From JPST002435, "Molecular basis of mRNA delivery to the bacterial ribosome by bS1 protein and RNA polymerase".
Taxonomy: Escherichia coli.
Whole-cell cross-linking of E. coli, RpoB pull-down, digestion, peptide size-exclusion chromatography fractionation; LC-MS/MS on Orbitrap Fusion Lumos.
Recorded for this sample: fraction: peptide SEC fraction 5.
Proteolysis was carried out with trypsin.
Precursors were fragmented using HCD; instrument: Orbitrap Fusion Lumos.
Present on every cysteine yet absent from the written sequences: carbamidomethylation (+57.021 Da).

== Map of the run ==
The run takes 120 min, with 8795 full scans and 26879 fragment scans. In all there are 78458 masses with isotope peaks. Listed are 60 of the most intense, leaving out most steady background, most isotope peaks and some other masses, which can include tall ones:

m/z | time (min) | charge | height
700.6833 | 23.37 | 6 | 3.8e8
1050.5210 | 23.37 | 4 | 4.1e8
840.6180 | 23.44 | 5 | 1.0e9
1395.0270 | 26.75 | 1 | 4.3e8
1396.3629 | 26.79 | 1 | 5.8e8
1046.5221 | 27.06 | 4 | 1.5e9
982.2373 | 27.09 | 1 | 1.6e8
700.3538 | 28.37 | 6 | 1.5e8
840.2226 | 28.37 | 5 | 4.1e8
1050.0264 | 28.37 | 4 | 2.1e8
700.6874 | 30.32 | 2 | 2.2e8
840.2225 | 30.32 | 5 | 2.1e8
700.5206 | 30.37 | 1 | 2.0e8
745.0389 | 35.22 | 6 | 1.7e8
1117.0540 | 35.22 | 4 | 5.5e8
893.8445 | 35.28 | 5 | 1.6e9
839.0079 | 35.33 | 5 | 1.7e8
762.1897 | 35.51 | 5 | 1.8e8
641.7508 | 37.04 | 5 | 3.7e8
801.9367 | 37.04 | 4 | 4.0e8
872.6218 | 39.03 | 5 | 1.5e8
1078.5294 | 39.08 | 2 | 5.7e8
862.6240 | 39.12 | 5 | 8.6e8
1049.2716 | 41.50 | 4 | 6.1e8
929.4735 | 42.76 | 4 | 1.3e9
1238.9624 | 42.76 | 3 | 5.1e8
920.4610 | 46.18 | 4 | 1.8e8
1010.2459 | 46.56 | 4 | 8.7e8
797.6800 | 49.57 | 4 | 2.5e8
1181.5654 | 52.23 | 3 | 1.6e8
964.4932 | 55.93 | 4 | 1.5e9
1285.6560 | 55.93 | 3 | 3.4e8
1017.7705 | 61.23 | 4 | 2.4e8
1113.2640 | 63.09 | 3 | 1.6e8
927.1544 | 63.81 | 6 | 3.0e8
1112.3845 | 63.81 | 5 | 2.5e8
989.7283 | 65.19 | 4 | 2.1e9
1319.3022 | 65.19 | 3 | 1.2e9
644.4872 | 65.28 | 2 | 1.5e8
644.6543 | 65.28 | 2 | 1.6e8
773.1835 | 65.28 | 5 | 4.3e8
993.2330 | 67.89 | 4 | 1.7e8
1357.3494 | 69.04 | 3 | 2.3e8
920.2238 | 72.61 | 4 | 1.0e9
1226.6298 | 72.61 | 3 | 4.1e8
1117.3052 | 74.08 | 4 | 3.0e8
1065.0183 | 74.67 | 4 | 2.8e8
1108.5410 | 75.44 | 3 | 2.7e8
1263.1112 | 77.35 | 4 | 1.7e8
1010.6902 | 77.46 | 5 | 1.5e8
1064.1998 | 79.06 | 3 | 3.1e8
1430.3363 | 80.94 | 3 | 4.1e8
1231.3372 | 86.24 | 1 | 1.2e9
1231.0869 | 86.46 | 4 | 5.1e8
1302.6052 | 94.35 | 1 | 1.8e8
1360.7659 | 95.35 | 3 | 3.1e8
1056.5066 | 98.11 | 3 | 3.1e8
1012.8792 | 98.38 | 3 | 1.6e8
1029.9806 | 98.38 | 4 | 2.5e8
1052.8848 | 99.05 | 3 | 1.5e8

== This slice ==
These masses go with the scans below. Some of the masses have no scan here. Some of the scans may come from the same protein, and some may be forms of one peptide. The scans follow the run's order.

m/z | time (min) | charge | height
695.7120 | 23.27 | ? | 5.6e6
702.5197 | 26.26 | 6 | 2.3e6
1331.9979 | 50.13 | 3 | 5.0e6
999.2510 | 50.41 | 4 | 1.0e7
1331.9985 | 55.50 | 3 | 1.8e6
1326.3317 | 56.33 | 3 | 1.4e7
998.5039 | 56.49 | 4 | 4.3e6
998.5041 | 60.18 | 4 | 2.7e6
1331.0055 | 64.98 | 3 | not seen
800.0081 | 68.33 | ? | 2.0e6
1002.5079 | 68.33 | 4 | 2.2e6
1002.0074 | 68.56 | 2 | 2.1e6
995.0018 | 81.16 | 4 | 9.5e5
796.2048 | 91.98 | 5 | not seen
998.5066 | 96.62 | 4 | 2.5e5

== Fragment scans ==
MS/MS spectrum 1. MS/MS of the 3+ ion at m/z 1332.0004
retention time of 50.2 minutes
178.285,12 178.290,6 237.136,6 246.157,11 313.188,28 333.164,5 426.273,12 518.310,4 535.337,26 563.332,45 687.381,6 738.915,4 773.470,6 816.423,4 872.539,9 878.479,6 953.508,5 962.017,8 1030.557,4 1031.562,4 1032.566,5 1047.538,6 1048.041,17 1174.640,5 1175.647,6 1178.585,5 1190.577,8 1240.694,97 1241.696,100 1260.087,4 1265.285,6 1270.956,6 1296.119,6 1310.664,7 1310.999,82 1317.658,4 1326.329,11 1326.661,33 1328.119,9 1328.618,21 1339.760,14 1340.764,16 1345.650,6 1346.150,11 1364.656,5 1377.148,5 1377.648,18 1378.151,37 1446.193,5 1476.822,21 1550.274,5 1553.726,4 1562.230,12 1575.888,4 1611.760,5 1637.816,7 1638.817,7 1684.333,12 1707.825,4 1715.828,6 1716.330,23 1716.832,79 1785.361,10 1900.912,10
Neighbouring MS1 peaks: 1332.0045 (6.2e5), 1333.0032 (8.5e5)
Peak identities:
1241.696	y11+ iso1
1240.694	y11+
1716.832	y31++ iso2
563.332	b5+
1378.151	b25++ iso2
313.188	b3+
535.337	a5+
1716.330	y31++ iso1
1476.822	y13+
1377.648	b25++ iso1
1048.041	y19++ iso1
1340.764	y12+ iso1
1339.760	y12+
426.273	b4+
246.157	y2+
872.539	b8+
1638.817	b15+ iso1
1637.816	b15+
687.381	y6+
773.470	b7+
1047.538	y19++
1715.828	y31++
1175.647	b11+ iso1
1178.585	y21++
1032.566	b9+
1377.148	b25++
1174.640	b11+
816.423	y7+
1575.888	y14+
1031.562	y9+ iso1
738.915	y13++
1030.557	y9+
Peptide: AIQLHPLVCAAYNADFDGDQM(ox)AVHVPLTLEAQLEAR at M+1 (fair, 75%); alternatively AIQLHPLVCAAYN(deam)ADFDGDQM(ox)AVHVPLTLEAQLEAR (speculative, 15%)
Protein: DNA-directed RNA polymerase subunit beta' (rpoC, P0A8T8)

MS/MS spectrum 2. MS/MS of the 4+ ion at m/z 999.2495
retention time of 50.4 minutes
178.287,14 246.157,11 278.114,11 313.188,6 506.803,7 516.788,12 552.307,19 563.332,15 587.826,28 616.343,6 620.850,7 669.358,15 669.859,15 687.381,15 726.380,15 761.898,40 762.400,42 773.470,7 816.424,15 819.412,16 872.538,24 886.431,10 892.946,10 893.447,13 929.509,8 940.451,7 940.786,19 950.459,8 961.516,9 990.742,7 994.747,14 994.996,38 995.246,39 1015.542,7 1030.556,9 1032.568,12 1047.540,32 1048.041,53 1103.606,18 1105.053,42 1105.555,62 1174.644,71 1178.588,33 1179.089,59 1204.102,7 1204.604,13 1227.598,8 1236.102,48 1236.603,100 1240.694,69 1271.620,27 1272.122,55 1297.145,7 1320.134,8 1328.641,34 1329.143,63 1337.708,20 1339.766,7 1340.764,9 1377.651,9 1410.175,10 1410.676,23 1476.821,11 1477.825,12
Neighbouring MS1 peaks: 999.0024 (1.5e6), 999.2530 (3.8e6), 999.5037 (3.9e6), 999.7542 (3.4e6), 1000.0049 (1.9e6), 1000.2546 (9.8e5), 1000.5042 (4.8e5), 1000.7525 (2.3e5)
Peak identities:
1236.603	y22++ iso1
1174.644	b11+
1240.694	y11+
1329.143	y24++ iso1
1105.555	y20++ iso1
1179.089	y21++ iso1
1272.122	y23++ iso1
1048.041	y19++ iso1
1236.102	y22++
1105.053	y20++
762.400	b14++ iso1
761.898	b14++
995.246	parent-NH3++++ iso2
994.996	parent-NH3++++ iso1
1328.641	y24++
1178.588	y21++
1047.540	y19++
587.826	b11++
1271.620	y23++
872.538	b8+
1410.676	y25++ iso1
1337.708	b12+
940.786	y25+++ iso1
552.307	b10++
1103.606	b10+
819.412	b15++
726.380	b13++
816.424	y7+
669.859	b12++ iso1
563.332	b5+
687.381	y6+
669.358	b12++
994.747	parent-NH3++++
1204.604	y22-CH4SO++ iso1
893.447	b16++ iso1
1032.568	b9+
516.788	b9++
1477.825	y13+ iso1
1476.821	y13+
278.114	internal YN
246.157	y2+
1410.175	y25++
892.946	b16++
1030.556	y9+
961.516	y17++
1340.764	y12+ iso1
950.459	b17++
1320.134	y24-NH3++
929.509	y8+
1227.598	y33+++
1339.766	y12+
1015.542	b9-NH3+
773.470	b7+
620.850	y11++
1204.102	y22-CH4SO++
940.451	y25+++
616.343	y5+
313.188	b3+
Peptide: AIQLHPLVCAAYNADFDGDQM(ox)AVHVPLTLEAQLEAR at M+1 (good, 90%)
Protein: DNA-directed RNA polymerase subunit beta' (rpoC, P0A8T8)

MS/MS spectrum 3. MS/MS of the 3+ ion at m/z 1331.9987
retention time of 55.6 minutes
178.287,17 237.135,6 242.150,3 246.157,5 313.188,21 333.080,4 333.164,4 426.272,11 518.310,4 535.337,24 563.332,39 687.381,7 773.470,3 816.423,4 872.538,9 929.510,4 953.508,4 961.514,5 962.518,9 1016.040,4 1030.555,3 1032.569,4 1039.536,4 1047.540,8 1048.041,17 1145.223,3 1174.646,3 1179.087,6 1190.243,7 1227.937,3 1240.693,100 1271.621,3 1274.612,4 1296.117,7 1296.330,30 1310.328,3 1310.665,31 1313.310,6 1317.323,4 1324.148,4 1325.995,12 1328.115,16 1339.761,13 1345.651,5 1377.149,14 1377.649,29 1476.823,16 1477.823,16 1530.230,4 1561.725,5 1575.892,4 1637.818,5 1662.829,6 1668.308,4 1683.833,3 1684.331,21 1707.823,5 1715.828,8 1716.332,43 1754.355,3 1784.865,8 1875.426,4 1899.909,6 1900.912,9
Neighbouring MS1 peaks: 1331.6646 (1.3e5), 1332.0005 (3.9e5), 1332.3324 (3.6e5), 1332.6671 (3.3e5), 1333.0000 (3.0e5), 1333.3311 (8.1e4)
Peak identities:
1240.693	y11+
1716.332	y31++ iso1
563.332	b5+
1310.665	parent-CH4SO+++ iso1
1377.649	b25++ iso1
535.337	a5+
1684.331	y31-CH4SO++ iso1
313.188	b3+
1048.041	y19++ iso1
1477.823	y13+ iso1
1476.823	y13+
1377.149	b25++
1339.761	y12+
1325.995	parent-NH3+++
426.272	b4+
872.538	b8+
1900.912	b17+ iso1
1715.828	y31++
1047.540	y19++
687.381	y6+
237.135	internal VH
1899.909	b17+
246.157	y2+
961.514	y17++
1637.818	b15+
1575.892	y14+
1032.569	b9+
929.510	y8+
816.423	y7+
1030.555	y9+
1683.833	y31-CH4SO++
1310.328	parent-CH4SO+++
773.470	b7+
1271.621	y23++
242.150	internal IQ
1174.646	b11+
Peptide: AIQLHPLVCAAYNADFDGDQM(ox)AVHVPLTLEAQLEAR at M+1 (fair, 65%); alternatively AIQLHPLVCAAYN(deam)ADFDGDQM(ox)AVHVPLTLEAQLEAR (speculative, 10%)
The 1 Da shift has two readings: isotope or deamidation.
Protein: DNA-directed RNA polymerase subunit beta' (rpoC, P0A8T8), if the peptide is right

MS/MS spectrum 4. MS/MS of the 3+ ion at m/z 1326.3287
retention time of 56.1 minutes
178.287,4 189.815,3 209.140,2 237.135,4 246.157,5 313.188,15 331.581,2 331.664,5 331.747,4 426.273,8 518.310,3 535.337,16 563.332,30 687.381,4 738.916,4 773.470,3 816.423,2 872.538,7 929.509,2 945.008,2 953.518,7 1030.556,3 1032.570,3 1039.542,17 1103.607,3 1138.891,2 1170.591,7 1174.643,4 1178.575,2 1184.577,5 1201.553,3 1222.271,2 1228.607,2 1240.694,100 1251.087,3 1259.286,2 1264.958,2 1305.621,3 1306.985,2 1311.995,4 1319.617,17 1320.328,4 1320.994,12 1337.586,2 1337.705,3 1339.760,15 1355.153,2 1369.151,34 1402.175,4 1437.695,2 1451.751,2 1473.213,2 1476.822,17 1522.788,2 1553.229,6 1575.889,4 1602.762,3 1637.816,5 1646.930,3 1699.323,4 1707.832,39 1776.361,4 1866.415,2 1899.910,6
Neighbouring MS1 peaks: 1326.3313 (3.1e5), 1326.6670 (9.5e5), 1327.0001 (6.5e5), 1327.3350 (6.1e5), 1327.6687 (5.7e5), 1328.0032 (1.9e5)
Peak identities:
1240.694	y11+
1707.832	y31++
1369.151	b25++
563.332	b5+
1476.822	y13+
1319.617	b24++
1039.542	y19++
535.337	a5+
1339.760	y12+
313.188	b3+
426.273	b4+
1170.591	y21++
953.518	y17++
872.538	b8+
1553.229	y28++
1899.910	b17+
246.157	y2+
1637.816	b15+
738.916	y13++
687.381	y6+
1699.323	y31-NH3++
1575.889	y14+
237.135	internal VH
1320.328	parent-H2O+++
1776.361	y32++
1174.643	b11+
1402.175	y25++
1201.553	b22++
1030.556	y9+
1602.762	y29++
1646.930	y15+
1251.087	b23++
773.470	b7+
1032.570	b9+
1337.705	b12+
1103.607	b10+
1473.213	y27++
1264.958	y34+++
209.140	internal VH-CO
945.008	y17-NH3++
816.423	y7+
1522.788	b14+
1451.751	b13+
929.509	y8+
1437.695	y26++
1866.415	b34++
1222.271	y33+++
Peptide: AIQLHPLVCAAYNADFDGDQMAVHVPLTLEAQLEAR (firm, 99%)
Protein: DNA-directed RNA polymerase subunit beta' (rpoC, P0A8T8)

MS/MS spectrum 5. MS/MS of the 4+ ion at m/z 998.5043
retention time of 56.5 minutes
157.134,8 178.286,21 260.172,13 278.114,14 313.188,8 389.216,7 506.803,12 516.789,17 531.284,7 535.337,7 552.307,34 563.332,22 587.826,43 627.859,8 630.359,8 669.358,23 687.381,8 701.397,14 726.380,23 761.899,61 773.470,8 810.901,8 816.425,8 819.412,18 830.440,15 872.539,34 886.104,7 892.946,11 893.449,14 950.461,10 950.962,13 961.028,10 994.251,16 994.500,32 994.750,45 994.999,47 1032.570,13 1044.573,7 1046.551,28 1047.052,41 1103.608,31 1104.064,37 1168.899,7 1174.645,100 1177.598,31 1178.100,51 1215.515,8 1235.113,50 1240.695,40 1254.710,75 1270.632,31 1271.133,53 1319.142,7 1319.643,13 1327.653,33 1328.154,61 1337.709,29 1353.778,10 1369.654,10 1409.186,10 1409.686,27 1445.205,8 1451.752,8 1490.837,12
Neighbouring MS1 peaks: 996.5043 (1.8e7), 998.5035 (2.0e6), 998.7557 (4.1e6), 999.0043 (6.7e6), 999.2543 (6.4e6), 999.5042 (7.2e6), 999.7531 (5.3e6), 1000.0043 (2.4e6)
Relative to scan 4, this peptide measures about 14.02 Da heavier. The peaks in common include that scan's b5+, b7+, b8+, b9+, b10+, b11+, b12+ and b13+. Shifted by that mass: that scan's y6+ to 701.397, y7+ to 830.440, y9+ to 1044.573, y11+ to 1254.710, y12+ to 1353.778.
Peak identities:
1174.645	b11+
1254.710	y11+
1328.154	y24++ iso1
761.899	b14++
1271.133	y23++ iso1
1178.100	y21++ iso1
1235.113	y22++
994.999	parent-NH3++++ iso3
994.750	parent-NH3++++ iso2
587.826	b11++
1047.052	y19++ iso1
1104.064	y20++
552.307	b10++
872.539	b8+
1327.653	y24++
994.500	parent-NH3++++ iso1
1177.598	y21++
1270.632	y23++
1103.608	b10+
1337.709	b12+
1046.551	y19++
1409.686	y25++ iso1
726.380	b13++
669.358	b12++
563.332	b5+
819.412	b15++
516.789	b9++
994.251	parent-NH3++++
830.440	y7+
893.449	b16++ iso1
278.114	internal YN
701.397	y6+
1319.643	y24-NH3++ iso1
950.962	b17++ iso1
1032.570	b9+
1490.837	y13+
892.946	b16++
1353.778	y12+
1409.186	y25++
950.461	b17++
1451.752	b13+
313.188	b3+
157.134	a2+
773.470	b7+
627.859	y11++
810.901	b15-NH3++
630.359	y5+
1319.142	y24-NH3++
389.216	y3+
535.337	a5+
1044.573	y9+
Peptide: AIQLHPLVCAAYNADFDGDQMAVHVPLTLEAQLE(me)AR (tentative, 55%); alternatively AIQLHPLVCAAYNADFDGDQMAVHVPLTLEAQLEAR(me) (speculative, 35%)
The fragments leave the site open.
Protein: DNA-directed RNA polymerase subunit beta' (rpoC, P0A8T8)

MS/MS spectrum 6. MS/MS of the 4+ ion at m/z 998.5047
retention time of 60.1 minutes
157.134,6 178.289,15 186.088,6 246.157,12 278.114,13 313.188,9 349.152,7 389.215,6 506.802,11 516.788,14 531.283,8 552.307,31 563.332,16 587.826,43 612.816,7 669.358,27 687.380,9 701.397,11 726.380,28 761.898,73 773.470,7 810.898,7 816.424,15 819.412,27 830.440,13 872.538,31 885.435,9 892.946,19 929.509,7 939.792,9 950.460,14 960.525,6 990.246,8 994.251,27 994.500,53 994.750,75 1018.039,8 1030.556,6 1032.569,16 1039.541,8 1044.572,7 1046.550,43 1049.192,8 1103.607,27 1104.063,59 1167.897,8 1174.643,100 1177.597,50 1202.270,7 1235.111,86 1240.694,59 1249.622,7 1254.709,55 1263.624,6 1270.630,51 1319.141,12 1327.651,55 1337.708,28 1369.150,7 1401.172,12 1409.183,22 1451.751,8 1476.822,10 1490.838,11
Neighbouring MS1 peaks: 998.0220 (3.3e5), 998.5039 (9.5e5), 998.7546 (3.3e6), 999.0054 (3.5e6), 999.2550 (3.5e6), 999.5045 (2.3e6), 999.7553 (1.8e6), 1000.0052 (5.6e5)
Relative to scan 4, this peptide measures about 14.03 Da heavier. Recurring here: that scan's b8+, b9+, b10+, b11+, b12+, b13+, b25++ and y2+. Shifted by that mass: that scan's y6+ to 701.397, y7+ to 830.440, y9+ to 1044.572, y11+ to 1254.709, y13+ to 1490.838.
Peak identities:
1174.643	b11+
1235.111	y22++
994.750	parent-NH3++++ iso2
761.898	b14++
1104.063	y20++
1327.651	y24++
1254.709	y11+
994.500	parent-NH3++++ iso1
1270.630	y23++
1177.597	y21++
1046.550	y19++
587.826	b11++
872.538	b8+
552.307	b10++
1337.708	b12+
726.380	b13++
1103.607	b10+
819.412	b15++
994.251	parent-NH3++++
669.358	b12++
1409.183	y25++
892.946	b16++
1032.569	b9+
563.332	b5+
950.460	b17++
516.788	b9++
830.440	y7+
278.114	internal YN
246.157	y2+
1319.141	y24-NH3++
701.397	y6+
1490.838	y13+
939.792	y25+++
313.188	b3+
885.435	y24+++
1451.751	b13+
1018.039	y18++
1369.150	b25++
349.152	internal AYN
810.898	b15-NH3++
773.470	b7+
1044.572	y9+
186.088	internal NA
157.134	a2+
960.525	y17++
389.215	y3+
Peptide: AIQLHPLVCAAYNADFDGDQMAVHVPLTLEAQLE(me)AR (fair, 65%); alternatively AIQLHPLVCAAYNADFDGDQMAVHVPLTLE(me)AQLEAR (speculative, 10%)
The fragments leave the site open.
Protein: DNA-directed RNA polymerase subunit beta' (rpoC, P0A8T8), if the peptide is right

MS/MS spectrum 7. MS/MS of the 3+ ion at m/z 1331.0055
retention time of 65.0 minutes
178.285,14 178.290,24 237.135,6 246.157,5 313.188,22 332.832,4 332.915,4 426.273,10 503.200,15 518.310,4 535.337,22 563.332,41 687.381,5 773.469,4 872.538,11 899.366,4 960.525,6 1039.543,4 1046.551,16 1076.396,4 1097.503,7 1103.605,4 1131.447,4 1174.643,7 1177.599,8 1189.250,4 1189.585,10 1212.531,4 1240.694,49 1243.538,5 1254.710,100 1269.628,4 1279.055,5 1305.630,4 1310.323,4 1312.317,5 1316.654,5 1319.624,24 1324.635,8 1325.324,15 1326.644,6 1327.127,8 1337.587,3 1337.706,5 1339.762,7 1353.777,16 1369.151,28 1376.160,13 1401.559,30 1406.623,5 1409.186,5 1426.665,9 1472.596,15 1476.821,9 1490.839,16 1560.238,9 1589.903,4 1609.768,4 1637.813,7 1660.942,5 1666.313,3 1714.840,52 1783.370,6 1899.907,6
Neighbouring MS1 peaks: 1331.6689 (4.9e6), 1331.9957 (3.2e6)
Relative to scan 4, this peptide measures about 14.03 Da heavier. Shared peaks include scan 4's b11+, b12+, b15+, b17+, b24++, b25++, y2+ and y6+. Moved by the same mass: scan 4's y11+ to 1254.710, y12+ to 1353.777, y13+ to 1490.839, y14+ to 1589.903, y15+ to 1660.942.
Peak identities:
1254.710	y11+
1714.840	y31++
563.332	b5+
1369.151	b25++
1319.624	b24++
535.337	a5+
313.188	b3+
1046.551	y19++
1490.839	y13+
1353.777	y12+
1325.324	parent-NH3+++
872.538	b8+
426.273	b4+
1560.238	y28++
1177.599	y21++
1637.813	b15+
1174.643	b11+
237.135	internal VH
1783.370	y32++
1899.907	b17+
960.525	y17++
1337.706	b12+
246.157	y2+
687.381	y6+
1409.186	y25++
1660.942	y15+
1103.605	b10+
1609.768	y29++
1589.903	y14+
1269.628	y34+++
773.469	b7+
1666.313	y30++
Peptide: AIQLHPLVCAAYNADFDGDQMAVHVPLTLE(me)AQLEAR (fair, 80%)
Protein: DNA-directed RNA polymerase subunit beta' (rpoC, P0A8T8), if the peptide is right

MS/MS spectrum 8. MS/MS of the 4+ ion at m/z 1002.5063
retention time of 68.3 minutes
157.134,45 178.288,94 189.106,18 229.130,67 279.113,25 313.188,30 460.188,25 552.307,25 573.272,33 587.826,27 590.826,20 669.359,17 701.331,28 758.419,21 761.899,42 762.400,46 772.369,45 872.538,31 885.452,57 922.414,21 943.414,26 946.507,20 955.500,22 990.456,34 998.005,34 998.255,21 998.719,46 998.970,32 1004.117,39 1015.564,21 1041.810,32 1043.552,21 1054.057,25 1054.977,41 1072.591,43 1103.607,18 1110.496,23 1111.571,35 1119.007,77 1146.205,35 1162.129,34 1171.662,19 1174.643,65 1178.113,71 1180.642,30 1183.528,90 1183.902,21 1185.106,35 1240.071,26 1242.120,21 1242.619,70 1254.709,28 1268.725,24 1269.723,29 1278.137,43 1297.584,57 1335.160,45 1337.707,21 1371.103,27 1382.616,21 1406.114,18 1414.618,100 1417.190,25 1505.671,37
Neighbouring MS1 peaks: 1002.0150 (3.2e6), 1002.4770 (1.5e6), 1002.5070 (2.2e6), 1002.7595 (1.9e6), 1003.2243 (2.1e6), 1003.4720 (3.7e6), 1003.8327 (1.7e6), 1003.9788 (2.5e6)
Peak identities:
229.130	y2-NH3+
1174.643	b11+
762.400	b14++ iso1
157.134	a2+
761.899	b14++
998.005	parent-H2O++++
872.538	b8+
313.188	b3+
1254.709	y11+
587.826	b11++
552.307	b10++
1417.190	y25++
1337.707	b12+
998.255	parent-NH3++++
1103.607	b10+
669.359	b12++
Peptide: AIQLHPLVCAAYNADFDGDQM(ox)AVHVPLTLE(me)AQLEAR (speculative, 15%); alternatively AIQLHPLVCAAYNADFDGDQM(ox)AVHVPLTLEAQLE(me)AR (speculative, 15%)
The fragments leave the site open.
Protein: DNA-directed RNA polymerase subunit beta' (rpoC, P0A8T8), if the peptide is right

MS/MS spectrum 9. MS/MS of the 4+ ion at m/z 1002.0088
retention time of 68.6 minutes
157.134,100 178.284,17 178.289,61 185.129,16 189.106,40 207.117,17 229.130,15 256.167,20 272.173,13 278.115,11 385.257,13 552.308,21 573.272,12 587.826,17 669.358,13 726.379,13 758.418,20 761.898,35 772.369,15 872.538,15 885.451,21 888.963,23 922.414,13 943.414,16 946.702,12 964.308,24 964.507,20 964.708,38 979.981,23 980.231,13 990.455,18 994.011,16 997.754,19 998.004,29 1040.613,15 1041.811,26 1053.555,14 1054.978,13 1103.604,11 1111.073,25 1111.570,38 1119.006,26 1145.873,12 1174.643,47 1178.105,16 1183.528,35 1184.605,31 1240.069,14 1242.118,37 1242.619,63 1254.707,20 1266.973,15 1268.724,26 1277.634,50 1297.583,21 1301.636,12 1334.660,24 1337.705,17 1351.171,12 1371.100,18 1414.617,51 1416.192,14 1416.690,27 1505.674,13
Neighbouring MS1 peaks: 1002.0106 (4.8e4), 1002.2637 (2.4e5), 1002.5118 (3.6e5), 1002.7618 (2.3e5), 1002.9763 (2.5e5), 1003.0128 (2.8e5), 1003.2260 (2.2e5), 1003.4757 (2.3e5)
Peak identities: no ion series assigned
Peptide: no peptide assigned

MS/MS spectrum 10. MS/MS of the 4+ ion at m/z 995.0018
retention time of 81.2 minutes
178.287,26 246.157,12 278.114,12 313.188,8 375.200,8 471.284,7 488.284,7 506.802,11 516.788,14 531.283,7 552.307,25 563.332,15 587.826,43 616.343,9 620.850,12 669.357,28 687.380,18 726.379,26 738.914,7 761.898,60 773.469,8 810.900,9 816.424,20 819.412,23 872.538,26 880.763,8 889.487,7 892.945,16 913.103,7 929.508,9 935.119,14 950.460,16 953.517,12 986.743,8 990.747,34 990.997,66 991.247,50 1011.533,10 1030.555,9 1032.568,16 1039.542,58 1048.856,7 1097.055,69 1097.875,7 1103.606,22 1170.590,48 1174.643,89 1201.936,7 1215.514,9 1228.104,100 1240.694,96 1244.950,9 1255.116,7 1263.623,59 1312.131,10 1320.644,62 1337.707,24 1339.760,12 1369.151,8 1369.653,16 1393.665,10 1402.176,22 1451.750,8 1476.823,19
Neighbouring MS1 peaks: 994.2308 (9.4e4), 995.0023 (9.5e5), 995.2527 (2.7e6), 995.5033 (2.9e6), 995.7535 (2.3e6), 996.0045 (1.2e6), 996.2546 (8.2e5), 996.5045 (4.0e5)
Same neutral mass as scan 4, in a different charge state, but 25 min later. Recurring here: scan 4's y11+, y12+, y13+, y13++, y17++, y19++, y21++ and y25++.
Peak identities:
1228.104	y22++
1240.694	y11+
1174.643	b11+
1097.055	y20++
990.997	parent-NH3++++ iso1
1320.644	y24++
761.898	b14++
1263.623	y23++
1039.542	y19++
991.247	parent-NH3++++ iso2
1170.590	y21++
587.826	b11++
990.747	parent-NH3++++
669.357	b12++
726.379	b13++
872.538	b8+
552.307	b10++
1337.707	b12+
819.412	b15++
1402.176	y25++
1103.606	b10+
816.424	y7+
1476.823	y13+
687.380	y6+
1032.568	b9+
892.945	b16++
950.460	b17++
1369.653	b25++ iso1
563.332	b5+
935.119	y25+++
516.788	b9++
620.850	y11++
246.157	y2+
278.114	internal YN
1339.760	y12+
953.517	y17++
1312.131	y24-NH3++
1393.665	y25-NH3++
1030.555	y9+
616.343	y5+
929.508	y8+
810.900	b15-NH3++
773.469	b7+
375.200	y3+
880.763	y24+++
1451.750	b13+
313.188	b3+
1369.151	b25++
738.914	y13++
913.103	b25+++
1255.116	y23-NH3++
889.487	y16++
488.284	y4+
Peptide: AIQLHPLVCAAYNADFDGDQMAVHVPLTLEAQLEAR (firm, 99%)
Protein: DNA-directed RNA polymerase subunit beta' (rpoC, P0A8T8)

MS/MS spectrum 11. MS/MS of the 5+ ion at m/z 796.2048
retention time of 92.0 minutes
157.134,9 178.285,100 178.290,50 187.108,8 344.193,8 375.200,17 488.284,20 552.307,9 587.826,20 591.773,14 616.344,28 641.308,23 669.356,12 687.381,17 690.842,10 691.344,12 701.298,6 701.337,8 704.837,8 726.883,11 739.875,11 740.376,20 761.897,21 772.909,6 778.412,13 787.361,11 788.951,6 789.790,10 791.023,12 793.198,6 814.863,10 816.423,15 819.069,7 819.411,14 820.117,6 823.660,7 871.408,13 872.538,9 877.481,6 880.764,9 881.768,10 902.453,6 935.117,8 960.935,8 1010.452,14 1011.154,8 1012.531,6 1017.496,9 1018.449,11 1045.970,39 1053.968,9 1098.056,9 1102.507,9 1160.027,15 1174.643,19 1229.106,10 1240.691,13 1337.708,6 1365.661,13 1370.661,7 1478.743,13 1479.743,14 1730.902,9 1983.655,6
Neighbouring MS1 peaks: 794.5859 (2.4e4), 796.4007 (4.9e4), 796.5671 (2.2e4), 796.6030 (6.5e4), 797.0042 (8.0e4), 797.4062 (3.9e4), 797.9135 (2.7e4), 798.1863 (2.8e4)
The same neutral mass as scan 10, at another charge, but 11 min later. Recurring here: that scan's y3+, y4+, y5+, y6+, y7+, y11+, y24+++ and y25+++.
Peak identities:
616.344	y5+
761.897	b14++
587.826	b11++
488.284	y4+
1174.643	b11+
375.200	y3+
687.381	y6+
816.423	y7+
819.411	b15++
1240.691	y11+
669.356	b12++
872.538	b8+
880.764	y24+++
157.134	a2+
552.307	b10++
344.193	y6++
935.117	y25+++
819.069	y22+++
1337.708	b12+
Peptide: AIQLHPLVCAAYNADFDGDQMAVHVPLTLEAQLEAR (good, 90%)
Protein: DNA-directed RNA polymerase subunit beta' (rpoC, P0A8T8)

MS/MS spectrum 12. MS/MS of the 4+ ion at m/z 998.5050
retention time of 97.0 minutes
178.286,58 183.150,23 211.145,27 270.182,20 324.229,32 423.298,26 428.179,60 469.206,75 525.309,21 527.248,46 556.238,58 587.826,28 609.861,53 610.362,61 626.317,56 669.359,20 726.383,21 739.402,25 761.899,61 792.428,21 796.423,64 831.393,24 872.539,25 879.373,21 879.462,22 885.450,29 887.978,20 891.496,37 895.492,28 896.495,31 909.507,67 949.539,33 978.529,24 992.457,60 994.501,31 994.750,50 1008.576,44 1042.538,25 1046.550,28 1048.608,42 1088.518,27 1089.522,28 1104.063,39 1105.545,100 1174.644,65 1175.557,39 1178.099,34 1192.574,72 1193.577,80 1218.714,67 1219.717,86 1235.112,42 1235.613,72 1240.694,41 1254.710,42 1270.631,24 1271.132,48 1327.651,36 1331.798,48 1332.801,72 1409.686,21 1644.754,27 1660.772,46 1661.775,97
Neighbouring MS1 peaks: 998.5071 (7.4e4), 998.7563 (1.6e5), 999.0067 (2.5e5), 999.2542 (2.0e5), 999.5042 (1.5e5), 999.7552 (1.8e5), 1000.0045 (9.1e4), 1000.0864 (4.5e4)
Peak identities: no ion series assigned
Peptide: unidentified

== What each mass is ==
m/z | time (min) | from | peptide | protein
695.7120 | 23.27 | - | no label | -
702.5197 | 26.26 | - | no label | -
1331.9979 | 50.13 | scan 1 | AIQLHPLVCAAYNADFDGDQM(ox)AVHVPLTLEAQLEAR at M+1 (modification uncertain) | rpoC
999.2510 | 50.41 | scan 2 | AIQLHPLVCAAYNADFDGDQM(ox)AVHVPLTLEAQLEAR at M+1 | rpoC
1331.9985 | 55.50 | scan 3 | AIQLHPLVCAAYNADFDGDQM(ox)AVHVPLTLEAQLEAR at M+1 (uncertain) | rpoC, if the peptide is right
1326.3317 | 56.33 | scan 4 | AIQLHPLVCAAYNADFDGDQMAVHVPLTLEAQLEAR | rpoC
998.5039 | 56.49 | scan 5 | AIQLHPLVCAAYNADFDGDQMAVHVPLTLEAQLE(me)AR (site uncertain) | rpoC
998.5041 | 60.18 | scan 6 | AIQLHPLVCAAYNADFDGDQMAVHVPLTLEAQLE(me)AR (uncertain) | rpoC, if the peptide is right
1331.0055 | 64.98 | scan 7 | AIQLHPLVCAAYNADFDGDQMAVHVPLTLE(me)AQLEAR (uncertain) | rpoC, if the peptide is right
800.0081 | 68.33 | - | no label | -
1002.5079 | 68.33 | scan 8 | AIQLHPLVCAAYNADFDGDQM(ox)AVHVPLTLE(me)AQLEAR (only a guess) | rpoC, if the peptide is right
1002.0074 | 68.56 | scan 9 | no label | -
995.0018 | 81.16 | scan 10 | AIQLHPLVCAAYNADFDGDQMAVHVPLTLEAQLEAR | rpoC
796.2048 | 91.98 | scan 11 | AIQLHPLVCAAYNADFDGDQMAVHVPLTLEAQLEAR | rpoC
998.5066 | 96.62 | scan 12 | no label | -